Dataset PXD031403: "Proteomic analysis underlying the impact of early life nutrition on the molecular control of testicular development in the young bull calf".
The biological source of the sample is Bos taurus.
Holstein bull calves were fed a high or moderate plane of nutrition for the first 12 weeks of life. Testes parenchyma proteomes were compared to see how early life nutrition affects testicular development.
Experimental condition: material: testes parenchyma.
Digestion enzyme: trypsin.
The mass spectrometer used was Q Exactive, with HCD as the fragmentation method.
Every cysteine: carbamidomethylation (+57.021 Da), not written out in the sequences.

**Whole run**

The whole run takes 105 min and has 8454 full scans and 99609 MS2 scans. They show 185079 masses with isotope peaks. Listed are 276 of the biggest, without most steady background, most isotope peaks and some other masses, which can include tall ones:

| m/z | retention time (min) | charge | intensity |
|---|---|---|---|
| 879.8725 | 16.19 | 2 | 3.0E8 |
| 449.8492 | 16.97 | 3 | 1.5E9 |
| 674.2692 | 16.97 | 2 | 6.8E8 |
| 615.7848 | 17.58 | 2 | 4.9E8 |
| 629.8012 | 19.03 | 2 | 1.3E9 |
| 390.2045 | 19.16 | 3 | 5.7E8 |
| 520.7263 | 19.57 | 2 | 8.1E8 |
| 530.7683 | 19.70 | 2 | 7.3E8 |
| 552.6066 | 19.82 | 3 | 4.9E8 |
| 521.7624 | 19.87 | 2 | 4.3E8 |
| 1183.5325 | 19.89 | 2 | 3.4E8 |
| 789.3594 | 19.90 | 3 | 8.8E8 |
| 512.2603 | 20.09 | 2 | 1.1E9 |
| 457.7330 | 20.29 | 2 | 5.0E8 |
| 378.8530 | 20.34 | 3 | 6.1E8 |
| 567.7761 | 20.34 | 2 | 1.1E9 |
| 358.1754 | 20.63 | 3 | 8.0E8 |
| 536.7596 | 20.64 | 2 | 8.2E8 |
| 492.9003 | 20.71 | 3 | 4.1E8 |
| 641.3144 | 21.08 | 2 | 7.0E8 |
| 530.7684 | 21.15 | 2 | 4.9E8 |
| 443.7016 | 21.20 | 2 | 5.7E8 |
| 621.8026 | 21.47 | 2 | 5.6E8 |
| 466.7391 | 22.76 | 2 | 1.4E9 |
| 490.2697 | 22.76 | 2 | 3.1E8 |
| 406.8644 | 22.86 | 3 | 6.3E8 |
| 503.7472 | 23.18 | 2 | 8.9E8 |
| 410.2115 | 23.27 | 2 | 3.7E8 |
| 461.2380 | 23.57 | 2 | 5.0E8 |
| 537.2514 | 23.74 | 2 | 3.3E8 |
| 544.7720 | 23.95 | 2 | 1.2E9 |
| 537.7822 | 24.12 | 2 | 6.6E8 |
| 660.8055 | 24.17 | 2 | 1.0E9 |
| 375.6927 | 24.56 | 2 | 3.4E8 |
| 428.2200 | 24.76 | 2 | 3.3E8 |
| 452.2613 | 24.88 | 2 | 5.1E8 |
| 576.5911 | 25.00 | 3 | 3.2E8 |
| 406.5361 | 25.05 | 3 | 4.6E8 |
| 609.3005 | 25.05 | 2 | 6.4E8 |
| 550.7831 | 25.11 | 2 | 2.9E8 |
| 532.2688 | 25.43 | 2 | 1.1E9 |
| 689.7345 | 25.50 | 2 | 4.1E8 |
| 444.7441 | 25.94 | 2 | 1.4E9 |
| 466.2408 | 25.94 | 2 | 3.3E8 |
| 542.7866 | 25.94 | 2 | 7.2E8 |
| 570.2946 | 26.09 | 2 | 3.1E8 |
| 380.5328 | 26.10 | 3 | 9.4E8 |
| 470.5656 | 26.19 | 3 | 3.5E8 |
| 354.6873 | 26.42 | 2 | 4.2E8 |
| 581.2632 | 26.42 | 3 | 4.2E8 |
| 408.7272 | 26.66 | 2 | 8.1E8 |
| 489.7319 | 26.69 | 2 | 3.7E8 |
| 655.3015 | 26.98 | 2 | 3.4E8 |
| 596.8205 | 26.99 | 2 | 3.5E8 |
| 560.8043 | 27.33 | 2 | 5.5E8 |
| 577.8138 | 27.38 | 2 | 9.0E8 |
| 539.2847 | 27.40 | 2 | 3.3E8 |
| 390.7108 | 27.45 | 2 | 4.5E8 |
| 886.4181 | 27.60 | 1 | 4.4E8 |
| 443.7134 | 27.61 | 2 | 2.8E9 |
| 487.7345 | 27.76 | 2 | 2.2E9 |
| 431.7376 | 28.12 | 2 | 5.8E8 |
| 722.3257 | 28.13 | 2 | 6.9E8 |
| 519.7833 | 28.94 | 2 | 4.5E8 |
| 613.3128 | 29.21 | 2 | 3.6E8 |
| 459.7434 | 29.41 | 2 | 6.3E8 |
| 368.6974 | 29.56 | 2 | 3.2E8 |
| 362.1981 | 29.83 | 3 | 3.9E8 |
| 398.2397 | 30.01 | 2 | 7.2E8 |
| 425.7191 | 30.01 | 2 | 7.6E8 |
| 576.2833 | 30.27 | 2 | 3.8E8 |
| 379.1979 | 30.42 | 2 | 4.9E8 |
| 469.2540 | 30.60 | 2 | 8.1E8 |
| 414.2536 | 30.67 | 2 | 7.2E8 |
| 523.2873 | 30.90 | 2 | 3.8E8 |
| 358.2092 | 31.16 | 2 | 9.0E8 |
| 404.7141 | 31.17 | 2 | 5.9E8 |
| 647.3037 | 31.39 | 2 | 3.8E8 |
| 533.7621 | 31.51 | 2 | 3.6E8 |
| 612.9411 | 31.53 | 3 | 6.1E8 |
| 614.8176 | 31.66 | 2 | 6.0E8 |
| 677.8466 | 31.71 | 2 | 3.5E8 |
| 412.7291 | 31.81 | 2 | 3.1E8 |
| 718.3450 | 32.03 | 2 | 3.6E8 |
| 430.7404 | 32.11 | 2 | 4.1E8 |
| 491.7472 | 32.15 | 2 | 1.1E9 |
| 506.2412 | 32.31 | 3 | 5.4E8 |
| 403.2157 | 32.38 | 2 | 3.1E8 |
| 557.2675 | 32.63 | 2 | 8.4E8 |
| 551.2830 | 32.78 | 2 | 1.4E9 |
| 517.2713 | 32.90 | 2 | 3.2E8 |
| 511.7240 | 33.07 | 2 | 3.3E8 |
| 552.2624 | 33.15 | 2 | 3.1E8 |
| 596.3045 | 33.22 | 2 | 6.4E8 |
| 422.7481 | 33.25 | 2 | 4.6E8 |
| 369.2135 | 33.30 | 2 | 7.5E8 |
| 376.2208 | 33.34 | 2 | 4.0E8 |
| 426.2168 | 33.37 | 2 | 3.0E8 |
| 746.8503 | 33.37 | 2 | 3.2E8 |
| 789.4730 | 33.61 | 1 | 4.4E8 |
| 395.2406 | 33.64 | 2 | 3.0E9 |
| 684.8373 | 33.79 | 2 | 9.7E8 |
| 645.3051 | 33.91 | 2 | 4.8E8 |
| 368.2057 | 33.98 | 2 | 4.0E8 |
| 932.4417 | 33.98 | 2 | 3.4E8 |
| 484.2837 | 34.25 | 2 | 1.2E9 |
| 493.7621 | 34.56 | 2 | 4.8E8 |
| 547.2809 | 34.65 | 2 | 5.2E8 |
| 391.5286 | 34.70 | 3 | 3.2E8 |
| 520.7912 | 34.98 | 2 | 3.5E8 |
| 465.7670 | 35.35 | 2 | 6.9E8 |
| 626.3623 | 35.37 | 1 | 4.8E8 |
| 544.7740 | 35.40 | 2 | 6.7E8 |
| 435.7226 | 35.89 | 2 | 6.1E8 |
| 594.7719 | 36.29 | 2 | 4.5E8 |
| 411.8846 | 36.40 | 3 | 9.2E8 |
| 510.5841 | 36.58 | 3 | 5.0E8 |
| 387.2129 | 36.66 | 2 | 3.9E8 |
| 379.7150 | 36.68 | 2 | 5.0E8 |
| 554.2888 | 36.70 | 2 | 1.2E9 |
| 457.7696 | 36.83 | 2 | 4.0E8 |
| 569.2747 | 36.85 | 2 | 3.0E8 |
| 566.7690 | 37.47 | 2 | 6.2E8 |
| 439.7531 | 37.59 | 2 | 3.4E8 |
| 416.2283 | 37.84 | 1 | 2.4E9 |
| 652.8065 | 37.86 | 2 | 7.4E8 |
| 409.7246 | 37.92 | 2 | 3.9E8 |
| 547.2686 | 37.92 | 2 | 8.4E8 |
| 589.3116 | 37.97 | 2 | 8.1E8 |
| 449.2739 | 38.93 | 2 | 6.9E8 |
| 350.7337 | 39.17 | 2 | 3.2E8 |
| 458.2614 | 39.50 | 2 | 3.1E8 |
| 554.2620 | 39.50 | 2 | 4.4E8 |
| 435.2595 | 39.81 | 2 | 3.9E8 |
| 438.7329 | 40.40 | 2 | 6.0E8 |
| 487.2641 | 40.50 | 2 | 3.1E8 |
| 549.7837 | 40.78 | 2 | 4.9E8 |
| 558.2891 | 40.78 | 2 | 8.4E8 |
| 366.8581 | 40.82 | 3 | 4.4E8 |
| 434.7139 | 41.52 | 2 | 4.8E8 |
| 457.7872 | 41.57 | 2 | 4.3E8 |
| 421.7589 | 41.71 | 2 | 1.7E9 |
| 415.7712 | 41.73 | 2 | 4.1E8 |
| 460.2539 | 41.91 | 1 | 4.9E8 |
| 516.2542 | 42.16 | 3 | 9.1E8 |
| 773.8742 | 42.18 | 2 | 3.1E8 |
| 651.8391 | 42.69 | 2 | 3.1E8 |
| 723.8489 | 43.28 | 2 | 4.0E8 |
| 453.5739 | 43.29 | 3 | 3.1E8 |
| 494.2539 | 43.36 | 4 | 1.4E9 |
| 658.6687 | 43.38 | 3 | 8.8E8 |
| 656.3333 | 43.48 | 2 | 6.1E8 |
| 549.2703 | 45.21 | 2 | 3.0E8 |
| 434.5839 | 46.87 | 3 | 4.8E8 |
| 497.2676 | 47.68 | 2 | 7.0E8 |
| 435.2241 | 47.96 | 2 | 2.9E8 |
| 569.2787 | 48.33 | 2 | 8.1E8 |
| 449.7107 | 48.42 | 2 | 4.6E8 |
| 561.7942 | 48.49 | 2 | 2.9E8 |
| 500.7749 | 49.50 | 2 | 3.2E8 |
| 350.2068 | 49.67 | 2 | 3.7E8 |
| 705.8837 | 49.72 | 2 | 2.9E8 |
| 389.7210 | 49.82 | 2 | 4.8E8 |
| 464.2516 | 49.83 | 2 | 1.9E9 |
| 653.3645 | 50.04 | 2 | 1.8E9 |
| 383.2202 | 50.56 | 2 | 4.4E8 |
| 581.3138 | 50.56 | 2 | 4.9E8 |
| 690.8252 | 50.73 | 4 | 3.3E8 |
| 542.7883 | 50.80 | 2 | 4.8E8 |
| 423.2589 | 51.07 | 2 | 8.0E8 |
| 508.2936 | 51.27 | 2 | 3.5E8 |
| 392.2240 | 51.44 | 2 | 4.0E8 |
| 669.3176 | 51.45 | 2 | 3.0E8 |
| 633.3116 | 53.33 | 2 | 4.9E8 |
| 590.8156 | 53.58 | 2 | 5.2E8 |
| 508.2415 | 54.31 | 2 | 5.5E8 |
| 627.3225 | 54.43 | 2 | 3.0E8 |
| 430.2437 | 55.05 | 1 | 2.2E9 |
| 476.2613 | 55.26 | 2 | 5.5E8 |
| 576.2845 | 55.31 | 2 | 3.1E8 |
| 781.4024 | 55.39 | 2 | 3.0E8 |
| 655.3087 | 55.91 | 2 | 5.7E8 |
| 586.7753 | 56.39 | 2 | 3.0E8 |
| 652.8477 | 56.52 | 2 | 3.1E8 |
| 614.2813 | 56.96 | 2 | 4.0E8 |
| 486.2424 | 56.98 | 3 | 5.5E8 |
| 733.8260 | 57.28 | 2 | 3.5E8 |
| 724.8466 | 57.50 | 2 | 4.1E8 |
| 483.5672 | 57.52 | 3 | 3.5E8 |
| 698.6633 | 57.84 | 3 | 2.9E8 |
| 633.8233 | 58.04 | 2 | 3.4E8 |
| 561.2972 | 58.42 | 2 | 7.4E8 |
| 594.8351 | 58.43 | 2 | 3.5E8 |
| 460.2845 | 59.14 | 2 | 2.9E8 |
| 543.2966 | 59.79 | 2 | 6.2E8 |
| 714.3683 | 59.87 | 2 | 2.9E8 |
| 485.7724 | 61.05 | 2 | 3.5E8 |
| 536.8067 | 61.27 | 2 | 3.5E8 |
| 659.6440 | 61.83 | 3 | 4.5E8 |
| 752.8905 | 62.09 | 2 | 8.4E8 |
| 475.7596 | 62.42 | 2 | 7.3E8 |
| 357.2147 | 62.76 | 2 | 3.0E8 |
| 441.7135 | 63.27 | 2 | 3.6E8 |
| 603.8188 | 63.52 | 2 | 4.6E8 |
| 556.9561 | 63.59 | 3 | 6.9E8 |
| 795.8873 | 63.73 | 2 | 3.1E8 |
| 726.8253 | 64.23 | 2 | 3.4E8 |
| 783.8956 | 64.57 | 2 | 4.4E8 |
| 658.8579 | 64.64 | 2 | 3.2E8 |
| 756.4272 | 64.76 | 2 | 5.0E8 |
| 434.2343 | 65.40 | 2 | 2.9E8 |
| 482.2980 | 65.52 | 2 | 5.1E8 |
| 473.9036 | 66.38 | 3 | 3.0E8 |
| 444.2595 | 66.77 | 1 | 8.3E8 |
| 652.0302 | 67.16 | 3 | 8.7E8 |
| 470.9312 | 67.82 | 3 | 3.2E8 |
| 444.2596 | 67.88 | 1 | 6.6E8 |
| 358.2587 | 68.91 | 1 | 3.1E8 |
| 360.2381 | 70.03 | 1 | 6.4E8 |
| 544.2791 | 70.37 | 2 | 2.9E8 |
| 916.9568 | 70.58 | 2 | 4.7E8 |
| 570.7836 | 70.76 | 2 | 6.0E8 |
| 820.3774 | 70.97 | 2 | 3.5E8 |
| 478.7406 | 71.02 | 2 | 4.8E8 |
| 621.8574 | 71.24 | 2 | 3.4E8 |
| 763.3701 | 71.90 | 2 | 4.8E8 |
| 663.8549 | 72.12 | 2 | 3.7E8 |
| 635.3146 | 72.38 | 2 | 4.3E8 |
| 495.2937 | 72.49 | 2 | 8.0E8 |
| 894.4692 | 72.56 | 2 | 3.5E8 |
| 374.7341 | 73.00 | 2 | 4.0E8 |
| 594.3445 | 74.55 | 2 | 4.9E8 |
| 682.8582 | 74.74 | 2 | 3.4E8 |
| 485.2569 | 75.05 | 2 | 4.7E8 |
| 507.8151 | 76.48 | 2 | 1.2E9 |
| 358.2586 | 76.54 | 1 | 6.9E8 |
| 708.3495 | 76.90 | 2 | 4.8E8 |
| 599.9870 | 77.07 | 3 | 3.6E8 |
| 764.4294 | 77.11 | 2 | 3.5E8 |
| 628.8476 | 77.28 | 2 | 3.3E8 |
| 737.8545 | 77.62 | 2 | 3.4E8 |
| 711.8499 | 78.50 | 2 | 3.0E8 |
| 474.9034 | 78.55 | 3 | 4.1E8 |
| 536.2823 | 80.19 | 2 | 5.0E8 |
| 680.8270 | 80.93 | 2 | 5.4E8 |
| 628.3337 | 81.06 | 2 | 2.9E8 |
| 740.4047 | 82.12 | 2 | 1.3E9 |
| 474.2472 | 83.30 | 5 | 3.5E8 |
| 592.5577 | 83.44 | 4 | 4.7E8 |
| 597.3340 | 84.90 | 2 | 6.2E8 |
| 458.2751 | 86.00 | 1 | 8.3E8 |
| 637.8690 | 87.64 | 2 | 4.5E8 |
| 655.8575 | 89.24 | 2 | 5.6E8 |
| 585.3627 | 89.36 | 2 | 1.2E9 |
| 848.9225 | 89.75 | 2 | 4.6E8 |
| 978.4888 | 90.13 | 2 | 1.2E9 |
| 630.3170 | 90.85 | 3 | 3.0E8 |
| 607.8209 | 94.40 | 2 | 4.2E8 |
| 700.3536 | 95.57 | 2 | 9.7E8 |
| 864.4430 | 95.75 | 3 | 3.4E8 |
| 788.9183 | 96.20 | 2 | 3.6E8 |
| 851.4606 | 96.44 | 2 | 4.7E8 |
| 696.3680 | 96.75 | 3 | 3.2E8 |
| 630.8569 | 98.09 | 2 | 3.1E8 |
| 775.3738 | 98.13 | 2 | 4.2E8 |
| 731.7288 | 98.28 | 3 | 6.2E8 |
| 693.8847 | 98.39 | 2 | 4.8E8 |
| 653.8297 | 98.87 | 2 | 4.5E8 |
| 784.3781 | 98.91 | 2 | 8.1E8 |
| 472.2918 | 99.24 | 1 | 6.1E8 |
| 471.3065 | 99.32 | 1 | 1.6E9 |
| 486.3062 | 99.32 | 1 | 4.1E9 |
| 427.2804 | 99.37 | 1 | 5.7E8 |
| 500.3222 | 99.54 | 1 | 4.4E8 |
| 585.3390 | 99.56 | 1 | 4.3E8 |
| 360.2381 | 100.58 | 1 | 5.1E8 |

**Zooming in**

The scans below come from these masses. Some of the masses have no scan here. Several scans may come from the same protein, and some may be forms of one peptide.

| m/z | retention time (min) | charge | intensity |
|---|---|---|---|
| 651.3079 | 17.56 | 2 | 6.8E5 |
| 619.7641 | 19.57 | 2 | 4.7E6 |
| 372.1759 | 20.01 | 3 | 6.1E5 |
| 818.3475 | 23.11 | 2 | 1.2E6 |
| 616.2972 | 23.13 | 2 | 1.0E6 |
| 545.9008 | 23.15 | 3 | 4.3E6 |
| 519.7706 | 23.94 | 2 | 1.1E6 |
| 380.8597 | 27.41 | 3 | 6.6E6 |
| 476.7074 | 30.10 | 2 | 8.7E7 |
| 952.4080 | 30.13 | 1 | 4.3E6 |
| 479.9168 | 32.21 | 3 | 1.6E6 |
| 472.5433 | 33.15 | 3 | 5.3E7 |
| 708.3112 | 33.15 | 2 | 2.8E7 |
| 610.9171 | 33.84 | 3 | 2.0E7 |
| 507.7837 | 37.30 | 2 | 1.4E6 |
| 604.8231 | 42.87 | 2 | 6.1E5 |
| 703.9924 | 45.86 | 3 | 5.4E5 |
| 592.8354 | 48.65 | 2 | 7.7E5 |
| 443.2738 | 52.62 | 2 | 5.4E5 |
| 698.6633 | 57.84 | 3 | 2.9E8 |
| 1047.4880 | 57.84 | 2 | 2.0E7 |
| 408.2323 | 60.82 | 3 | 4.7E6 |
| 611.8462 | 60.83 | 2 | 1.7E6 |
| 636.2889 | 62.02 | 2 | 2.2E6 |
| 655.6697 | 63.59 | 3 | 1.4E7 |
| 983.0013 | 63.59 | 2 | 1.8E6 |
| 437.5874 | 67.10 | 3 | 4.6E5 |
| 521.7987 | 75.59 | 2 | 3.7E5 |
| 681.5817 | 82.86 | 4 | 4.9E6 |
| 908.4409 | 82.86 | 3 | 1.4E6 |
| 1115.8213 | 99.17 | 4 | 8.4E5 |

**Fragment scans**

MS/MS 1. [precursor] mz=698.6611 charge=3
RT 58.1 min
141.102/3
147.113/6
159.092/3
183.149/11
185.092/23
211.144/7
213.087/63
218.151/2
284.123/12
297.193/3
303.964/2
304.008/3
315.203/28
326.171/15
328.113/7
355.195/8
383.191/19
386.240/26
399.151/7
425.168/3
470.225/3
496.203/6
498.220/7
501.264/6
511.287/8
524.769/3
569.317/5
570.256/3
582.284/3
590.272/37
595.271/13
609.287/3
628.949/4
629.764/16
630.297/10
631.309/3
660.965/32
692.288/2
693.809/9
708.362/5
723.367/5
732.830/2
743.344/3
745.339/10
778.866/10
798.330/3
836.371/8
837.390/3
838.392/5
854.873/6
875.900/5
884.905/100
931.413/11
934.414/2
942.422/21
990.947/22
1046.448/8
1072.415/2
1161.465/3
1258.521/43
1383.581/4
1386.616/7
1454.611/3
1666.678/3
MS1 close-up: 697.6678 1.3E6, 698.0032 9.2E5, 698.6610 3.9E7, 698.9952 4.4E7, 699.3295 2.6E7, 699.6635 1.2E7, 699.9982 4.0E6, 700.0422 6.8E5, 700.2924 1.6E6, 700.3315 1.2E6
Ion assignments:
ion	m/z
y1	147.113
y2	218.151
y3	315.203
y4	386.240
y5	501.264
y7	745.339
y8	931.413
y9	1046.448
y10	1161.465
y11	1258.521
y11²⁺	629.764
y12	1386.616
y12²⁺	693.809
y13²⁺	743.344
y14²⁺	778.866
y15²⁺	836.371
y16²⁺	884.905
y16³⁺	590.272
y17²⁺	942.422
y18²⁺	990.947
y18³⁺	660.965
b2	211.144
b3	326.171
b6	609.287
b7	708.362
b10²⁺	524.769
b11²⁺	582.284
b13²⁺	732.830
b15²⁺	854.873
y3-H2O	297.193
y16-H2O²⁺	875.900
a2	183.149
internal PD-CO	185.092
internal PD	213.087
internal PDA	284.123
internal DPD	328.113
internal PDAV	383.191
internal DPDA	399.151
internal PDPD	425.168
internal PDPDA	496.203
internal PDAVK	511.287
internal PDPDAV	595.271
W immonium	159.092
Best match: IPDPDAVKPDDWDEDAPAK
Probability: 99%
Could also be: none found
Protein: Calnexin (CANX, A7Z066)

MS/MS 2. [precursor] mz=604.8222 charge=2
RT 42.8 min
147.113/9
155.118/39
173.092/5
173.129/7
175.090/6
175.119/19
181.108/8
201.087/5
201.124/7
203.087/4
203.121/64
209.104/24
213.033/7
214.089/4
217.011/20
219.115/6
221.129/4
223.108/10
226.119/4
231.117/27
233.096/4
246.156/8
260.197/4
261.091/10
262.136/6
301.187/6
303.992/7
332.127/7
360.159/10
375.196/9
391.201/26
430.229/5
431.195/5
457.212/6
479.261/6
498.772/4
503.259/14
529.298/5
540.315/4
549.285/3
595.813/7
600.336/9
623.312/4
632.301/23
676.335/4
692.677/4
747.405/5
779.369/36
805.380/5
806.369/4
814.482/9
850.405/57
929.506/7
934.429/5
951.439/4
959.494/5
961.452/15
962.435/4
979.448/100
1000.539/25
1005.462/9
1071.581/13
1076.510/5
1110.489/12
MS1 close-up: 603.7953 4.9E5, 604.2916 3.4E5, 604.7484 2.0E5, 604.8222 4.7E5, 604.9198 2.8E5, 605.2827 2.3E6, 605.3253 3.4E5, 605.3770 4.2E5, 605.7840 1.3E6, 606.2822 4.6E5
Ion assignments:
ion	m/z
y1	175.119
y2	246.156
y3	375.196
y7	814.482
y8	929.506
y9	1000.539
y10	1071.581
b2	209.104
a2	181.108
prec-H2O²⁺	595.813
Best match: HAADINVLEAR
Probability: 99%
Could also be: none found
Protein: Pericentrin (PCNT, E1BKZ0)
Likely also present: VMEAFEQAER (2+, m/z 605.28): b2 231.117, b3 360.159, b4 431.195, y4 503.259, y5 632.301, y6 779.369, y7 850.405, y8 979.448, y9 1110.489

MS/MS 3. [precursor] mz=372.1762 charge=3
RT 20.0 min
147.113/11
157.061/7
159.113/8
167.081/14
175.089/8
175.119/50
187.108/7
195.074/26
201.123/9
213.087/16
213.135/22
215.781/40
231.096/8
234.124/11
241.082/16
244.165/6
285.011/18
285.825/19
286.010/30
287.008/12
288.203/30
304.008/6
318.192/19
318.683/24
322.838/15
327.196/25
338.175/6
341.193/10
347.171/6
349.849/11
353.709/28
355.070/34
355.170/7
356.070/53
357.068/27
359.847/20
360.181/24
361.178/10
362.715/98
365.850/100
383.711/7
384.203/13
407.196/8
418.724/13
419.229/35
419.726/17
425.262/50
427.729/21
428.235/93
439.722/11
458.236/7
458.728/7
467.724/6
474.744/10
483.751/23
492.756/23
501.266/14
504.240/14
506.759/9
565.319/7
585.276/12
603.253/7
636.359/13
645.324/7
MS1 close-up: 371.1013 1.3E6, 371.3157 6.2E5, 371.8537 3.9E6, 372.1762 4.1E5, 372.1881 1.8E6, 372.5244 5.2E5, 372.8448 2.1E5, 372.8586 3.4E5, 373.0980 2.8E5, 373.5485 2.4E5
Ion assignments:
ion	m/z
y1	175.119
y3	361.178
y5	585.276
y7²⁺	407.196
Best match: SDVDLSHGER
Probability: 90%
Could also be: none found
Protein: Pericentrin (PCNT, E1BKZ0)

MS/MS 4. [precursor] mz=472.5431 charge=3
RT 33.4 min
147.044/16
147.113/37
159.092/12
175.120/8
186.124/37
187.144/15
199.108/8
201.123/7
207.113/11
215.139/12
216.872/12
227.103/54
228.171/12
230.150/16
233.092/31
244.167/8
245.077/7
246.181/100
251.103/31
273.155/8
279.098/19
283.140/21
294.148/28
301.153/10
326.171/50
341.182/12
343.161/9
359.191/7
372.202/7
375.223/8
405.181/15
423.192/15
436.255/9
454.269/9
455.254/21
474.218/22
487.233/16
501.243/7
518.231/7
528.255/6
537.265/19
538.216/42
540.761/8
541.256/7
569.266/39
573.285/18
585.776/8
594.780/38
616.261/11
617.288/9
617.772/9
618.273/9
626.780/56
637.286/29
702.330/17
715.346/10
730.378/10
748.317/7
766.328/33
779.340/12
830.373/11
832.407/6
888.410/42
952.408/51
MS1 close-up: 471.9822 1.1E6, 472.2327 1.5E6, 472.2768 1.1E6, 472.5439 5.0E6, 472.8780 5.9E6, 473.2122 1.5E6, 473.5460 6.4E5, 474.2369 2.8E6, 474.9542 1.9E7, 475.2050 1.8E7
Ion assignments:
ion	m/z
y1	147.113
y2	294.148
y3	423.192
y4	538.216
y5	637.286
y6	766.328
y7	952.408
y8²⁺	540.761
y9²⁺	569.266
y10²⁺	626.780
b2	279.098
b6	779.340
y2-CH4SO	230.150
y3-CH4SO	359.191
y3-H2O	405.181
y4-CH4SO	474.218
y5-CH4SO	573.285
y6-CH4SO	702.330
y6-H2O	748.317
y7-CH4SO	888.410
y9-CH4SO²⁺	537.265
y10-CH4SO²⁺	594.780
y10-H2O²⁺	617.772
a2	251.103
internal DGK	301.153
internal GKW	372.202
internal DGKW	487.233
internal GKWE	501.243
W immonium	159.092
y10-H2O²⁺ isotope	618.273
Best match: YDGKWEVDEM(ox)K
Probability: 99%
Could also be: none found
Protein: Calnexin (CANX, A7Z066)

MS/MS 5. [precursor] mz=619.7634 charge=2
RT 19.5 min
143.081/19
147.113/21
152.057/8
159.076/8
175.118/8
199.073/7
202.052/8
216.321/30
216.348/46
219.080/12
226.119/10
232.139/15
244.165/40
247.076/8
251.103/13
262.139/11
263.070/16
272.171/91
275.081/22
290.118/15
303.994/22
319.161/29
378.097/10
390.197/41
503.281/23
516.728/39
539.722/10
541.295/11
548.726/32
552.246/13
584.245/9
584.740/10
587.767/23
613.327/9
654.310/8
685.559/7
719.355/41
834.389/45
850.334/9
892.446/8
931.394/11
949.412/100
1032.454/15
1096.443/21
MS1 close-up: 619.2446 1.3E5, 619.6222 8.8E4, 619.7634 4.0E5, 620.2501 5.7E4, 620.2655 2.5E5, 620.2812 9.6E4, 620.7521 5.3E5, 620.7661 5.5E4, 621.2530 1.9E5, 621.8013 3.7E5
Ion assignments:
ion	m/z
y1	147.113
y2	262.139
y3	319.161
y4	390.197
y5	503.281
y7	719.355
y8	834.389
y9	949.412
y10	1096.443
y10²⁺	548.726
y11²⁺	584.245
b2	143.081
b3	290.118
y9-H2O	931.394
y10-CH4SO²⁺	516.728
y10-H2O²⁺	539.722
y11-CH4SO²⁺	552.246
b3-CH4SO	226.119
prec-CH4SO²⁺	587.767
internal AM(ox)	219.080
internal M(ox)D	263.070
internal M(ox)DD	378.097
Best match: AAM(ox)DDSEIAGDK
Probability: 99%
Could also be: none found
Protein: MICOS complex subunit MIC60 (IMMT, F1MXX0)

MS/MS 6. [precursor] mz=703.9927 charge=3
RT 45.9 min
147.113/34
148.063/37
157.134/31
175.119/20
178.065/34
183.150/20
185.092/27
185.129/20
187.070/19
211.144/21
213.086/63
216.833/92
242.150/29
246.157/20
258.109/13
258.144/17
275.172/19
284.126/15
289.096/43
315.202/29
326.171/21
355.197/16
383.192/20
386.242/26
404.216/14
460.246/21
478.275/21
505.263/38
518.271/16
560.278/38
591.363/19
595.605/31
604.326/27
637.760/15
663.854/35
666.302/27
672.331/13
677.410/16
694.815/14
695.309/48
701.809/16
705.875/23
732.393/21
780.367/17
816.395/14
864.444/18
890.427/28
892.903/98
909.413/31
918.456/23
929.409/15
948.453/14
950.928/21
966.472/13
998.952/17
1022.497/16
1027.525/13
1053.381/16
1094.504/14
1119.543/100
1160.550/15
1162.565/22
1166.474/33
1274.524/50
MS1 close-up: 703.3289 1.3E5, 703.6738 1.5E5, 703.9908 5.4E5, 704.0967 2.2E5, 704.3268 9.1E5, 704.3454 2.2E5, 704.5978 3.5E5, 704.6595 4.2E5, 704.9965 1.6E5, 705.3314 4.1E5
Ion assignments:
ion	m/z
y1	147.113
y3	315.202
y4	386.242
y11	1274.524
y11²⁺	637.760
y12²⁺	701.809
y16²⁺	892.903
y16³⁺	595.605
b2	211.144
b3	326.171
a2	183.150
internal PDA	284.126
internal PDAV	383.192
Best match: IPDPDAVKP(ox)DDWDEDAPAK
Probability: 25%
Could also be: IPDPDAVKPDDW(ox)DEDAPAK (10%)
Same sequence; the site is what is uncertain.
Protein: Calnexin (CANX, A7Z066), if the peptide is right

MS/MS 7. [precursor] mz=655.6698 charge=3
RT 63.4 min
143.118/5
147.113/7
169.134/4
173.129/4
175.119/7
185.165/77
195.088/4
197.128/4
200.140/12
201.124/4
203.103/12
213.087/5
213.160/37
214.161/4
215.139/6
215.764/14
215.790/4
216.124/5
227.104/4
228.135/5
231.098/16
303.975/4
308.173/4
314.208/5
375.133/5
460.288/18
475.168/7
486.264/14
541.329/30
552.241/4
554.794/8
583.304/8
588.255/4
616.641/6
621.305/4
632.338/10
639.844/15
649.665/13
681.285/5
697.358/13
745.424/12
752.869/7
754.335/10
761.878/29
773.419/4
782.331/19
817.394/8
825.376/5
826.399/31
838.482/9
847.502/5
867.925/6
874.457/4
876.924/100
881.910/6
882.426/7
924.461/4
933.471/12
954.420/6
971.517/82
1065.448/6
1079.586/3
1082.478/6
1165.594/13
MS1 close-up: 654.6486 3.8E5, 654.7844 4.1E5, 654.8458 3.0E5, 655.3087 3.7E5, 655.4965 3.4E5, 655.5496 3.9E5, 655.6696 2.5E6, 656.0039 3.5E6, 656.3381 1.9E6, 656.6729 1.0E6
Ion assignments:
ion	m/z
y1	175.119
y4	460.288
y6	632.338
y7	745.424
y8	874.457
y9	971.517
y9²⁺	486.264
y10²⁺	554.794
y11	1165.594
y11²⁺	583.304
y12²⁺	639.844
y13²⁺	697.358
y14²⁺	761.878
y15²⁺	826.399
y16²⁺	876.924
y17²⁺	933.471
b2	213.160
b3	314.208
y14-H2O²⁺	752.869
y15-H2O²⁺	817.394
y16-H2O²⁺	867.925
y17-H2O²⁺	924.461
a2	185.165
prec-H2O³⁺	649.665
internal GH	195.088
internal LT-H2O	197.128
internal TE-CO	203.103
internal TE-H2O	213.087
internal LT	215.139
internal PE	227.104
internal TE	231.098
internal IGH	308.173
internal TEED	475.168
b2 isotope	214.161
Best match: VLTEEDIGHPEIGDAITR
Probability: 99%
Could also be: none found
Protein: Farnesyl pyrophosphate synthase (FDPS, Q8WMY2)

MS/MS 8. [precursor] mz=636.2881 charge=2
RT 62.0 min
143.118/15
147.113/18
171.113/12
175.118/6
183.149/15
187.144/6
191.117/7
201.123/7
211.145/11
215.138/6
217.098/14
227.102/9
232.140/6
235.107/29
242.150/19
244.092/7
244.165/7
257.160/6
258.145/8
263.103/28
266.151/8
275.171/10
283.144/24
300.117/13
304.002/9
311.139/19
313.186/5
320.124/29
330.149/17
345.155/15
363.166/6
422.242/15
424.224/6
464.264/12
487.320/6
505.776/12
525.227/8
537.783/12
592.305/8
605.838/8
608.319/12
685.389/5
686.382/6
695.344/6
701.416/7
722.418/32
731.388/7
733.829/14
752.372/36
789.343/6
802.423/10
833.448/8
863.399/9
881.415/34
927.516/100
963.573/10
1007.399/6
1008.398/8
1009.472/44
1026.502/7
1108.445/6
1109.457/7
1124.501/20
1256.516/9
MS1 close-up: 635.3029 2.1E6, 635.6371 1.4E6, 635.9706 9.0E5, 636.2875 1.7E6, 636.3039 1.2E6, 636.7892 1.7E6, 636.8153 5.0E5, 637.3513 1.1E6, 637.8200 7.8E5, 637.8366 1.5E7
Ion assignments:
ion	m/z
y1	147.113
y2	275.171
y3	422.242
y4	608.319
y6	752.372
y7	881.415
y9	1009.472
y10	1124.501
b2	263.103
b3	320.124
y2-H2O	257.160
y2-NH3	258.145
y7-H2O	863.399
b10-NH3	1108.445
a2	235.107
internal DGA	244.092
b10-NH3 isotope	1109.457
Best match: FDGAEGSWFQK
Probability: 99%
Could also be: none found
Protein: Rho guanine nucleotide exchange factor 1 (ARHGEF1, A0AAA9TE39)

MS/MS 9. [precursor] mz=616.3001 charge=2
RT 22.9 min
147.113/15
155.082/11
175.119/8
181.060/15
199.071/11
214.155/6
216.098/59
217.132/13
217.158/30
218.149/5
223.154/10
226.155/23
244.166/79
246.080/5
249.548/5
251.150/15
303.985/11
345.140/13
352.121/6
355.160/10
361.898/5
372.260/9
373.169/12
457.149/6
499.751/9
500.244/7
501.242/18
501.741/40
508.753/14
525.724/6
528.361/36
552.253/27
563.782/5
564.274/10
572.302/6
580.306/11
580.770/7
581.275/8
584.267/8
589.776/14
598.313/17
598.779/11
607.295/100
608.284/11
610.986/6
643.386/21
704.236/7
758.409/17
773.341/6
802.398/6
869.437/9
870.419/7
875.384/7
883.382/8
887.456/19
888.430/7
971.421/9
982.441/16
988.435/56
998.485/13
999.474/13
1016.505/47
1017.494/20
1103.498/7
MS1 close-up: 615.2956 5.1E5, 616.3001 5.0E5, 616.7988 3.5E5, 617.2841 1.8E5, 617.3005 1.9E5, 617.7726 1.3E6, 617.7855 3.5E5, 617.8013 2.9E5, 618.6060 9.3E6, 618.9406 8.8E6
Ion assignments:
ion	m/z
y1	147.113
y2	244.166
y3	372.260
y4	528.361
y5	643.386
y6	758.409
y7	887.456
y8	1016.505
y8²⁺	508.753
b2	216.098
b3	345.140
b6	704.236
b8	988.435
y2-H2O	226.155
y8-H2O	998.485
y8-NH3	999.474
y8-H2O²⁺	499.751
y8-NH3²⁺	500.244
y9-H2O²⁺	563.782
y9-NH3²⁺	564.274
b2-NH3	199.071
prec-H2O²⁺	607.295
Best match: SQEEDDRKPK
Probability: 99%
Could also be: none found
Protein: Calnexin (CANX, A7Z066)

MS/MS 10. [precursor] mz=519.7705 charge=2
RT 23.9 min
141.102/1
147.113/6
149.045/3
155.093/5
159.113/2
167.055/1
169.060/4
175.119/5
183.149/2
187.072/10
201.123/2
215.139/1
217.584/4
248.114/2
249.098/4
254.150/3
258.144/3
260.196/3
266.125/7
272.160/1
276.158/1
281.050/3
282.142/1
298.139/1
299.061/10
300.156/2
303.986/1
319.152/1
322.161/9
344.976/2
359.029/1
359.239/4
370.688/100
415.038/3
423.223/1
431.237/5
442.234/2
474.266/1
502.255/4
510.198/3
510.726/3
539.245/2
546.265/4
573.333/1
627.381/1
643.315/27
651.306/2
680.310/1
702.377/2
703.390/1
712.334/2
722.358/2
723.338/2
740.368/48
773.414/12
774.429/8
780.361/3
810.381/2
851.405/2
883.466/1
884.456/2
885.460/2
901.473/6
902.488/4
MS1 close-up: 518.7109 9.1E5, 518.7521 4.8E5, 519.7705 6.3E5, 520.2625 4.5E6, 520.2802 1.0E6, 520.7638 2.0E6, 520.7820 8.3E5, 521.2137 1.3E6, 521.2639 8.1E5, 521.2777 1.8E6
Ion assignments:
ion	m/z
y1	175.119
y3	359.239
y4	474.266
y5	573.333
y6	702.377
y7	773.414
y8	901.473
b2	266.125
y8-H2O	883.466
y8-H2O²⁺	442.234
b2-H2O	248.114
b2-NH3	249.098
b3-H2O	319.152
Best match: HQAEVDALR
Probability: 90%
Could also be: none found
Protein: Pericentrin (PCNT, E1BKZ0)
Likely also present: EGIPPDQQR (2+, m/z 520.26): b2 187.072, b3 300.156, y3 431.237, y4 546.265, y5 643.315, y6 740.368

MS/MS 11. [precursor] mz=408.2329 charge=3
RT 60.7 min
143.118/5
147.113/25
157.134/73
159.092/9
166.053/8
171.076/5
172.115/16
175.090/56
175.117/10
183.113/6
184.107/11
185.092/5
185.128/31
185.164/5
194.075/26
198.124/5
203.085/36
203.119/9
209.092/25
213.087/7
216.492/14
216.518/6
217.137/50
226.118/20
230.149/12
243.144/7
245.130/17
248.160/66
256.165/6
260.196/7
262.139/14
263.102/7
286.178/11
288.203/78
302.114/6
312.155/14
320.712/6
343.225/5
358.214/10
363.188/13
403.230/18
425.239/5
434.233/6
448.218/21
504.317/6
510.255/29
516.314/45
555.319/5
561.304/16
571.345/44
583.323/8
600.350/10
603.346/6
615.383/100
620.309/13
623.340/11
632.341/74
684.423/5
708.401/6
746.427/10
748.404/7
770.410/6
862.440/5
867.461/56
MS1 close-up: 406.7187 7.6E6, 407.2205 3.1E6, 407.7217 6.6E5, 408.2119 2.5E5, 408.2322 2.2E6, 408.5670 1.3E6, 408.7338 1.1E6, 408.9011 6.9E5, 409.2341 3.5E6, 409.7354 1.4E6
Ion assignments:
ion	m/z
y1	147.113
y2	248.160
y3	363.188
y4	510.255
y5	623.340
y6	770.410
y7	867.461
y7²⁺	434.233
b5	600.350
y2-H2O	230.149
b5-NH3	583.323
Best match: LNKPFIFDTK
Probability: 99%
Could also be: none found
Protein: Calnexin (CANX, A7Z066)

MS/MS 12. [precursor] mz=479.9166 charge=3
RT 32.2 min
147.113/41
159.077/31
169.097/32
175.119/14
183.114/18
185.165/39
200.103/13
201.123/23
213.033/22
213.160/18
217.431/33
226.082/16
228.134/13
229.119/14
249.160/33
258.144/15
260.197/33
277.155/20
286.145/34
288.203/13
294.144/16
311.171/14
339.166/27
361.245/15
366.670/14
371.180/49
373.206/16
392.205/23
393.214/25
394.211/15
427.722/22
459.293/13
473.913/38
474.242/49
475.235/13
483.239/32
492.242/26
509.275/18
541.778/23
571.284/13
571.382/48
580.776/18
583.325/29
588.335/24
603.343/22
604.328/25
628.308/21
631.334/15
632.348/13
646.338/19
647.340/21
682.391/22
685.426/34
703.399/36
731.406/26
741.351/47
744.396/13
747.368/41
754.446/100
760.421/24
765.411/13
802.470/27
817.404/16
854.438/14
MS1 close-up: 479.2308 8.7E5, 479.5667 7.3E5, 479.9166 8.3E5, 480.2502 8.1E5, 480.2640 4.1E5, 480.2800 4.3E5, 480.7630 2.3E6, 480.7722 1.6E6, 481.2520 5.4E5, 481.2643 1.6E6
Ion assignments:
ion	m/z
y1	147.113
y2	260.197
y5	646.338
y6²⁺	392.205
y7	854.438
y7²⁺	427.722
y8²⁺	492.242
y9²⁺	541.778
y8-H2O²⁺	483.239
b2-NH3	226.082
b3-NH3	339.166
b10-H2O²⁺	580.776
prec-H2O³⁺	473.913
prec-NH3³⁺	474.242
Best match: QNLVEAHQEELK
Probability: 99%
Could also be: none found
Protein: Pericentrin (PCNT, E1BKZ0)

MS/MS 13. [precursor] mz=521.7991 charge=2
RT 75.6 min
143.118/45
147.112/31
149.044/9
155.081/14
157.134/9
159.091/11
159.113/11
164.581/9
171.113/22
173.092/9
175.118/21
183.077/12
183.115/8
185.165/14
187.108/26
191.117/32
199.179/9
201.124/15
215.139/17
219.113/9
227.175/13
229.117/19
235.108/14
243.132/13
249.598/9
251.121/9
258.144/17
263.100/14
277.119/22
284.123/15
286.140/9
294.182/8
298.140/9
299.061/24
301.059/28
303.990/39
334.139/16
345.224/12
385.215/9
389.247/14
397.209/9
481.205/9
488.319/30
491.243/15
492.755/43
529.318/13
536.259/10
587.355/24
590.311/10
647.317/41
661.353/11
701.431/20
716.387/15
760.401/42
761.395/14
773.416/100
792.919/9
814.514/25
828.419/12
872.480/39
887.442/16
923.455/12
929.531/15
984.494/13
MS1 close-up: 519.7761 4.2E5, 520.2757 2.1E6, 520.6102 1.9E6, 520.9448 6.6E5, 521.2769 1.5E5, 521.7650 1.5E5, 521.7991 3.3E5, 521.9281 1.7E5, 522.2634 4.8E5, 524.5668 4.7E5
Ion assignments:
ion	m/z
y1	175.118
y3	345.224
y5	587.355
y5²⁺	294.182
y6	716.387
y7	773.416
y8	872.480
b2	171.113
a2	143.118
internal VGE	286.140
Best match: GLVGELEGLR
Probability: 99%
Could also be: none found
Protein: Pericentrin (PCNT, E1BKZ0)
Likely also present: AFDFVPPEAVSEQK (3+, m/z 521.93): y1 147.112, b2 219.113, b3 334.139, b4 481.205, y4 491.243, y5 590.311, y6 661.353, y8 887.442, y9 984.494

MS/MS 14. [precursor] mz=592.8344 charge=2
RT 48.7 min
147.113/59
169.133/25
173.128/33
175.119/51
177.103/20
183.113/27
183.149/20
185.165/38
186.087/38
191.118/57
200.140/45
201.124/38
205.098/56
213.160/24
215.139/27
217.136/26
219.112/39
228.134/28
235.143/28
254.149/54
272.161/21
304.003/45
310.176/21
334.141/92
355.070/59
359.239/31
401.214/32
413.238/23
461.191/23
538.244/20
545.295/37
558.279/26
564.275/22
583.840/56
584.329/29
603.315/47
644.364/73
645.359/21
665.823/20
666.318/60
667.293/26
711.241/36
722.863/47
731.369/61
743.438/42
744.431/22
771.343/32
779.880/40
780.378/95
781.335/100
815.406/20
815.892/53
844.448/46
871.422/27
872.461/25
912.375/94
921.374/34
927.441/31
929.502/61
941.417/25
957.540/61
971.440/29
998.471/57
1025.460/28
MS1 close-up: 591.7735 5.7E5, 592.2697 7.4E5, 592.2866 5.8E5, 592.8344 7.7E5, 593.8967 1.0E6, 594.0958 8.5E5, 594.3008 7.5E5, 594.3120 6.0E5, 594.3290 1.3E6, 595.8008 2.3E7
Ion assignments:
ion	m/z
y1	175.119
y5	603.315
y6	731.369
y7	844.448
y8	957.540
b2	228.134
a2	200.140
prec-H2O²⁺	583.840
prec-NH3²⁺	584.329
Best match: QVLIQGEEIR
Probability: 99%
Could also be: none found
Protein: Pericentrin (PCNT, E1BKZ0)

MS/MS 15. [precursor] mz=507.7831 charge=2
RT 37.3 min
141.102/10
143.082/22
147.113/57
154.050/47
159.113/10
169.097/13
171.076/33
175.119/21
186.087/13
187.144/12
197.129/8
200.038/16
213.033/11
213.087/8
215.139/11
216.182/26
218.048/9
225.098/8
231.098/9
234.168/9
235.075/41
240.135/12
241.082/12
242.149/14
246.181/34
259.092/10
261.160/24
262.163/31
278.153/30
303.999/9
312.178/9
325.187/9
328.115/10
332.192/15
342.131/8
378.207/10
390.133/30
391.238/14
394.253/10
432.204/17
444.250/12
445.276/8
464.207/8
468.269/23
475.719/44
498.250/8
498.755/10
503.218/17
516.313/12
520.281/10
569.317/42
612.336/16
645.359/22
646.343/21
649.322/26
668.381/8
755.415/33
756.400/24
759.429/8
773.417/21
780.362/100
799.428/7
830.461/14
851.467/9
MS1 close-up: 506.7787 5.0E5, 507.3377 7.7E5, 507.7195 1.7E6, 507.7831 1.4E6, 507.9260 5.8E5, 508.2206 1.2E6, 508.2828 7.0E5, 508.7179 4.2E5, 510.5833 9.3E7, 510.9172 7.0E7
Ion assignments:
ion	m/z
y1	147.113
y3	332.192
y4	445.276
y5	516.313
y6	645.359
y7	773.417
b3	242.149
y7-H2O²⁺	378.207
Best match: AGLQEALGQK
Probability: 99%
Could also be: none found
Protein: Pericentrin (PCNT, E1BKZ0)
Likely also present: SM(ox)MEEIMK (2+, m/z 507.72): b2 235.075, y2 278.153, y3 391.238, y4 520.281, y5 649.322, y6 780.362

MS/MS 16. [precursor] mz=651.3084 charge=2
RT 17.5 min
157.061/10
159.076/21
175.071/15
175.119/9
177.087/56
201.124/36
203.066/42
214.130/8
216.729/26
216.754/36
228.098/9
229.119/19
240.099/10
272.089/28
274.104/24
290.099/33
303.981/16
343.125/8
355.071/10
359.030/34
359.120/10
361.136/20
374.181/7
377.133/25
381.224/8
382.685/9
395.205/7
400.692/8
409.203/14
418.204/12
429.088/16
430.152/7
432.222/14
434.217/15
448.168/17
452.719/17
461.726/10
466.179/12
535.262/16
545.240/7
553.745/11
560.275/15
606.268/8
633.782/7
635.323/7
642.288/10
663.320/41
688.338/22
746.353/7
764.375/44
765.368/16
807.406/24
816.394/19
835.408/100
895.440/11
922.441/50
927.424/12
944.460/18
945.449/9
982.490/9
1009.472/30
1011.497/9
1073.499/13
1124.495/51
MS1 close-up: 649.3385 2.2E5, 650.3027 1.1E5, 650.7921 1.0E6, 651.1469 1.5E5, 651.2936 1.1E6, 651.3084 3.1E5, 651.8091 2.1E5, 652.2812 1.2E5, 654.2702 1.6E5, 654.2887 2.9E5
Ion assignments:
ion	m/z
y1	175.119
y3	432.222
y4	560.275
y5	688.338
y6	816.394
y7	944.460
y8	1073.499
b2	229.119
y7-NH3	927.424
a2	201.124
Best match: DLEQQQQQER
Probability: 90%
Could also be: none found
Protein: Pericentrin (PCNT, E1BKZ0)

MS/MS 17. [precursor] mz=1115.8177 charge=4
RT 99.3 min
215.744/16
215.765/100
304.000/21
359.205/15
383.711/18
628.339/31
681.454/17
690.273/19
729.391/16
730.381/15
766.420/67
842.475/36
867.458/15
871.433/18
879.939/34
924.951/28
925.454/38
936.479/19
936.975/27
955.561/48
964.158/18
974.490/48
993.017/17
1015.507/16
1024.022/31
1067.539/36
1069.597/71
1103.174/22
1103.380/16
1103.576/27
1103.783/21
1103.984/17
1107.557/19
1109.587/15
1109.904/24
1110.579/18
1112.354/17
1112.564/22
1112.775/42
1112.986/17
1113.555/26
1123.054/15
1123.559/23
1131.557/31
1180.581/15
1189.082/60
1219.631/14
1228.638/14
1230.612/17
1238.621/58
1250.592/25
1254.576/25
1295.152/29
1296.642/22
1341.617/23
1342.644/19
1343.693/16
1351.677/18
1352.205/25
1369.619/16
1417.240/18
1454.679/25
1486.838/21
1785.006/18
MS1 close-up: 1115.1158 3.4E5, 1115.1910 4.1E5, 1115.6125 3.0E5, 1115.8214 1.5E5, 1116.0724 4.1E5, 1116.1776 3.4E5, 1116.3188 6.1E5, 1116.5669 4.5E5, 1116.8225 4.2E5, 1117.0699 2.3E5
Ion assignments:
ion	m/z
y3	359.205
y7	766.420
y7²⁺	383.711
y8	867.458
y11	1250.592
y17²⁺	924.951
y18²⁺	974.490
y19²⁺	1024.022
y20²⁺	1067.539
y21²⁺	1131.557
y22²⁺	1189.082
y23²⁺	1238.621
y24²⁺	1295.152
y25²⁺	1351.677
b6	729.391
b7	842.475
b8	955.561
b9	1069.597
b15²⁺	879.939
b16²⁺	936.479
b17²⁺	993.017
y13-NH3²⁺	730.381
y19-NH3²⁺	1015.507
y21-NH3²⁺	1123.054
y22-NH3²⁺	1180.581
b15-NH3²⁺	871.433
internal PDNSFE	690.273
y17²⁺ isotope	925.454
b16²⁺ isotope	936.975
y21-NH3²⁺ isotope	1123.559
Best match: THLYTLILNPDNSFEILVDQSVVNSGNLLHDMTPPVNPSR
Probability: 90%
Could also be: none found
Protein: Calnexin (CANX, A7Z066)

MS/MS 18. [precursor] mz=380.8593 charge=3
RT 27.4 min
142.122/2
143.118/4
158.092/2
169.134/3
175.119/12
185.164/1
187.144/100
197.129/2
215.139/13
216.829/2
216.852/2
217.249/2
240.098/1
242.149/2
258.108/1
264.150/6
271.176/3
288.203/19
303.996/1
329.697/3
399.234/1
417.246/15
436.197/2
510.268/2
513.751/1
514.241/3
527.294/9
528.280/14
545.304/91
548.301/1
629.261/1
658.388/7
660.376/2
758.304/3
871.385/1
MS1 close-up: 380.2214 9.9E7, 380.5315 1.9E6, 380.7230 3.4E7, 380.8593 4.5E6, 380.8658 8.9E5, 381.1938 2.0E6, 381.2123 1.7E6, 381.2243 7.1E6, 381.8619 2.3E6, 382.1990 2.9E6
Ion assignments:
ion	m/z
y1	175.119
y2	288.203
y4	545.304
y5	658.388
y5²⁺	329.697
y1-NH3	158.092
y2-NH3	271.176
y3-NH3	399.234
y4-H2O	527.294
y4-NH3	528.280
y4-H2O²⁺	264.150
internal EQ-H2O	240.098
internal QL	242.149
internal EQ	258.108
Best match: HESELEQLR
Probability: 80%
Could also be: HESELQELR (5%)
These differ by one swap of neighbours.
Protein: Pericentrin (PCNT, E1BKZ0), if the peptide is right

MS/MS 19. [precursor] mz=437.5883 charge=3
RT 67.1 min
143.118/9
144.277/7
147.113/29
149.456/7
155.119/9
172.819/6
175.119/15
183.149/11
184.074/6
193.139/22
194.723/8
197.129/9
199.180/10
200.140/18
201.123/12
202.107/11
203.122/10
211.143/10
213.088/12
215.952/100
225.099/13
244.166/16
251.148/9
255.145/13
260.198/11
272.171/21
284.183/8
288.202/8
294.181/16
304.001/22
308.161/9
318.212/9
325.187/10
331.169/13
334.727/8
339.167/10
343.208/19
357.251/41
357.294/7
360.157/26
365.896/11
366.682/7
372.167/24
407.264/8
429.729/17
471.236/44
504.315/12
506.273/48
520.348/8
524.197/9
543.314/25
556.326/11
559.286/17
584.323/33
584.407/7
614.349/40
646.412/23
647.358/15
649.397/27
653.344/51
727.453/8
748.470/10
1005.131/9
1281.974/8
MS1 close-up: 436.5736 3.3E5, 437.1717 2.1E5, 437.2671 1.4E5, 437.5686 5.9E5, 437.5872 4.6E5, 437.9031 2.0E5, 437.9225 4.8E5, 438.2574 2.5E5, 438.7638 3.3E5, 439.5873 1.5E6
Ion assignments:
ion	m/z
y1	147.113
y2	260.198
y3	357.251
y5	543.314
y6	614.349
b2	225.099
b3	372.167
b4	471.236
b5	584.323
a5	556.326
Best match: SHFVLIAGEPLK
Probability: 99%
Could also be: none found
Protein: Pirin (PIR, A6QQH1)
Likely also present: KAPDFVFYAPR (3+, m/z 437.57): y1 175.119, b2 200.140, y2 272.171, y3 343.208, y4 506.273, b5 559.286, y5 653.344

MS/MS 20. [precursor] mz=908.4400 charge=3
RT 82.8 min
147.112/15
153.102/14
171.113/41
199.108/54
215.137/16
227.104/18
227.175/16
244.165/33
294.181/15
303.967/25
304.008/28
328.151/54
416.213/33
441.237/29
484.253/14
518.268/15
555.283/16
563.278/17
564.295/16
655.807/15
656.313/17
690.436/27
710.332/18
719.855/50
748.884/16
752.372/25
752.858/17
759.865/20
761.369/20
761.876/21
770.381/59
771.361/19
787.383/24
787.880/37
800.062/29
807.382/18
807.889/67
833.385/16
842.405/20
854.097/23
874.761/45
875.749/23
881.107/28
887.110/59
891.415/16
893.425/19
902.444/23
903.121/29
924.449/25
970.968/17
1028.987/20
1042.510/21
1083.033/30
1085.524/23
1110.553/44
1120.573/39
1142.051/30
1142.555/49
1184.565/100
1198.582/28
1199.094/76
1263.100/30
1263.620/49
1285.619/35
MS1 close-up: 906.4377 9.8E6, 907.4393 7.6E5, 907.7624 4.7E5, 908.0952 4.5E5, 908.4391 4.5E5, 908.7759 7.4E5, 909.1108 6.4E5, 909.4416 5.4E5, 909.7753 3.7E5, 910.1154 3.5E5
Ion assignments:
ion	m/z
y1	147.112
y4	416.213
y5	563.278
y8	924.449
y10	1184.565
y11	1285.619
y14²⁺	833.385
y16²⁺	970.968
y19²⁺	1142.051
y20²⁺	1198.582
y21²⁺	1263.100
y21³⁺	842.405
y22³⁺	874.761
b2	199.108
b3	328.151
b4	441.237
b5	555.283
b11²⁺	655.807
b12²⁺	719.855
b13²⁺	770.381
y10-CH4SO	1120.573
b8-H2O	893.425
b13-H2O²⁺	761.369
b13-NH3²⁺	761.876
b15-H2O²⁺	891.415
a2	171.113
prec-CH4SO³⁺	887.110
prec-H2O³⁺	902.444
internal TI	215.137
internal PE	227.104
b11²⁺ isotope	656.313
y19²⁺ isotope	1142.555
Best match: TPELNLDQFHDKTPYTIM(ox)FGPDK
Probability: 99%
Could also be: none found
Protein: Calnexin (CANX, A7Z066)

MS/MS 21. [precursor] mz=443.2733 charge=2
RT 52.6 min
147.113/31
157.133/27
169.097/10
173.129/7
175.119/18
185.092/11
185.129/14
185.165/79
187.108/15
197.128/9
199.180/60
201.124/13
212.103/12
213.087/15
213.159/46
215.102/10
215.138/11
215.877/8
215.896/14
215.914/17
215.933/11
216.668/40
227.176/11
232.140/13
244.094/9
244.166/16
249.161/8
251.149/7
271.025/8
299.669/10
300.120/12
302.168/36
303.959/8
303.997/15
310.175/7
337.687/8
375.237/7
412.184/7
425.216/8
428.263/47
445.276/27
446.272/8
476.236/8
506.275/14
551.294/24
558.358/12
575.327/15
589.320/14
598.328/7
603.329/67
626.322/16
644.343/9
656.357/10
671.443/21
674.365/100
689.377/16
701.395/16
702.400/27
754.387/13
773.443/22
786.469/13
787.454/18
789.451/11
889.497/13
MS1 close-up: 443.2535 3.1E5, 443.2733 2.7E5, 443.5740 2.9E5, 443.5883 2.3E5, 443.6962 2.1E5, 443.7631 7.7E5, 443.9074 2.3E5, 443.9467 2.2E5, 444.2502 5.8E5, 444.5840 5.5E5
Ion assignments:
ion	m/z
y1	147.113
y4	445.276
y5	558.358
y6	671.443
y7	786.469
b2	215.102
b3-H2O	310.175
a2	187.108
Best match: VDLIAQVK
Probability: 85%
Could also be: none found
Protein: Pericentrin (PCNT, E1BKZ0)
Likely also present: IALLEEAK (2+, m/z 443.77): b2 185.129, y4 476.236, y5 589.320, y6 702.400, y7 773.443

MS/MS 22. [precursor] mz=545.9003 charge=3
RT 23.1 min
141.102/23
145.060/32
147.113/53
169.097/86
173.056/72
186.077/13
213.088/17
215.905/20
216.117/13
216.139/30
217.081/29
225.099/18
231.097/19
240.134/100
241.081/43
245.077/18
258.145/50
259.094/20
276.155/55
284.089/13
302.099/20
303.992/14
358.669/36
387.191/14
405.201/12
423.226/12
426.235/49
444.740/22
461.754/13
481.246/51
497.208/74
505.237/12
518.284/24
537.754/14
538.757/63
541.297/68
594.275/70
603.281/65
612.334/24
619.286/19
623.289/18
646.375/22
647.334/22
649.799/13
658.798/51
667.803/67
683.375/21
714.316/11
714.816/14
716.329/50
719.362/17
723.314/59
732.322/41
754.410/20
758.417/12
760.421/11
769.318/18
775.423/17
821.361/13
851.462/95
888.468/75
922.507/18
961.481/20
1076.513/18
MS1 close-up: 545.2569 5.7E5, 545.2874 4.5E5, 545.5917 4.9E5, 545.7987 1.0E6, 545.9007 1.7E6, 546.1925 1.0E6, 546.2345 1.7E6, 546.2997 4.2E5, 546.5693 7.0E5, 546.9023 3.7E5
Ion assignments:
ion	m/z
y1	147.113
y2	276.155
y3	405.201
y4	518.284
y5	646.375
y6	775.423
y8	961.481
y8²⁺	481.246
y9	1076.513
y9²⁺	538.757
y10²⁺	603.281
y11²⁺	667.803
y12²⁺	732.322
b2	173.056
b3	302.099
y2-H2O	258.145
y3-H2O	387.191
y10-H2O²⁺	594.275
y11-H2O²⁺	658.798
y12-H2O²⁺	723.314
b3-H2O	284.089
a2	145.060
internal DE-CO	217.081
internal EE-CO	231.097
internal EE-H2O	241.081
internal DE	245.077
internal EE	259.094
Best match: GDEEEDGEEKLEEK
Probability: 99%
Could also be: none found
Protein: Calnexin (CANX, A7Z066)

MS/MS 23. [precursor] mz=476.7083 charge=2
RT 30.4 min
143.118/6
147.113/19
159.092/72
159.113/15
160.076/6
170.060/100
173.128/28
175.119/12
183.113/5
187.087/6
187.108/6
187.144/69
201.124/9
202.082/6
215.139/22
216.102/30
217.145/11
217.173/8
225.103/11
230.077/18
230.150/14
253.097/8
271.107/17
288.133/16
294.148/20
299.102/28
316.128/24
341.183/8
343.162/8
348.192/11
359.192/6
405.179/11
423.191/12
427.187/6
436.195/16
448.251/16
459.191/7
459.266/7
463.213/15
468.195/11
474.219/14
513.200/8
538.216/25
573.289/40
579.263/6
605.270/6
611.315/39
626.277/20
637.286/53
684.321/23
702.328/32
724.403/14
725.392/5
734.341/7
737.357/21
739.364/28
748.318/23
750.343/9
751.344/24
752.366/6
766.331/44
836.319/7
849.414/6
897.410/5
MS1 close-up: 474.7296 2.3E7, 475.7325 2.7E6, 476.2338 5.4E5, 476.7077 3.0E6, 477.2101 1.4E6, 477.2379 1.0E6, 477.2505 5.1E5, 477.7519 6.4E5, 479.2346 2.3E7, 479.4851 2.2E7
Against scan 4, this peptide measures about 463.21 Da lighter. Shared peaks include scan 4's y1, y2, y3, y4, y5 and y6. Moved by the same mass: that scan's b6 to 316.128 (b2 here).
Ion assignments:
ion	m/z
y1	147.113
y2	294.148
y3	423.191
y4	538.216
y5	637.286
y6	766.331
b2	316.128
y2-CH4SO	230.150
y3-CH4SO	359.192
y3-H2O	405.179
y4-CH4SO	474.219
y5-CH4SO	573.289
y6-CH4SO	702.328
y6-H2O	748.318
a2	288.133
prec-NH3²⁺	468.195
W immonium	159.092
Best match: WEVDEM(ox)K
Probability: 99%
Could also be: none found
Protein: Calnexin (CANX, A7Z066)

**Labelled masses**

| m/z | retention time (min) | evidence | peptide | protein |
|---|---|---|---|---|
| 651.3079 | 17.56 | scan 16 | DLEQQQQQER | PCNT |
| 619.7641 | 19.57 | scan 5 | AAM(ox)DDSEIAGDK | IMMT |
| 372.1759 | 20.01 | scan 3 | SDVDLSHGER | PCNT |
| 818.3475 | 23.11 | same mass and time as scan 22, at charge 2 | GDEEEDGEEKLEEK | CANX |
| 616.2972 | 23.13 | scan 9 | SQEEDDRKPK | CANX |
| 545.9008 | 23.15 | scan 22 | GDEEEDGEEKLEEK | CANX |
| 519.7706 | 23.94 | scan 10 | HQAEVDALR | PCNT |
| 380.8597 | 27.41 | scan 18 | HESELEQLR (uncertain) | PCNT, if the peptide is right |
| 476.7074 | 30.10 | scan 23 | WEVDEM(ox)K | CANX |
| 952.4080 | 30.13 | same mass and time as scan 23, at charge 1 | WEVDEM(ox)K | CANX |
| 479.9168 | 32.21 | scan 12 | QNLVEAHQEELK | PCNT |
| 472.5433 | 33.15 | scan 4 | YDGKWEVDEM(ox)K | CANX |
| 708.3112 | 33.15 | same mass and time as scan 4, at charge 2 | YDGKWEVDEM(ox)K | CANX |
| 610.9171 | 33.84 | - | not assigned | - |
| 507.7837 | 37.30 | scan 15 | AGLQEALGQK | PCNT |
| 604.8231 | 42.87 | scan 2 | HAADINVLEAR | PCNT |
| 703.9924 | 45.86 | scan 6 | IPDPDAVKP(ox)DDWDEDAPAK (only a guess) | CANX, if the peptide is right |
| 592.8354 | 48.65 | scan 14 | QVLIQGEEIR | PCNT |
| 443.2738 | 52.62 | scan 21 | VDLIAQVK | PCNT |
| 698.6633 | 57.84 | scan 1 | IPDPDAVKPDDWDEDAPAK | CANX |
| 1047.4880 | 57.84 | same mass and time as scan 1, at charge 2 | IPDPDAVKPDDWDEDAPAK | CANX |
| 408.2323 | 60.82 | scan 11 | LNKPFIFDTK | CANX |
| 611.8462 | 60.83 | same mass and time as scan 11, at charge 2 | LNKPFIFDTK | CANX |
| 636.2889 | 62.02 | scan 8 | FDGAEGSWFQK | ARHGEF1 |
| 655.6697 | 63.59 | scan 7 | VLTEEDIGHPEIGDAITR | FDPS |
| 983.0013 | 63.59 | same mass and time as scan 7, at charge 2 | VLTEEDIGHPEIGDAITR | FDPS |
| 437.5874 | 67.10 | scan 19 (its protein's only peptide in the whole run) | SHFVLIAGEPLK | PIR (rests on one peptide) |
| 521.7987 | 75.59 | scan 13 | GLVGELEGLR | PCNT |
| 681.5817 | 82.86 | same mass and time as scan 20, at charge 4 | TPELNLDQFHDKTPYTIM(ox)FGPDK | CANX |
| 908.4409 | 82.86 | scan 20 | TPELNLDQFHDKTPYTIM(ox)FGPDK | CANX |
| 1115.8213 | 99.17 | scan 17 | THLYTLILNPDNSFEILVDQSVVNSGNLLHDMTPPVNPSR | CANX |

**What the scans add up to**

- Scans 1, 4, 9, 11, 17, 20, 22 and 23: 8 peptides of Calnexin (CANX, A7Z066). These scans cover residues 101-111, 136-145, 172-194, 236-275, 294-312, 539-552 and 565-574 of its 593 residues. Scan 6 may belong here too.
- Scans 2, 3, 10, 12, 13, 14, 15, 16 and 21: 9 peptides of Pericentrin (PCNT, E1BKZ0). These scans cover residues 363-372, 569-580, 776-784, 806-816, 1000-1009, 1207-1216, 1222-1231, 1418-1427 and 1958-1965 of its 3175 residues. Scan 18 may belong here too.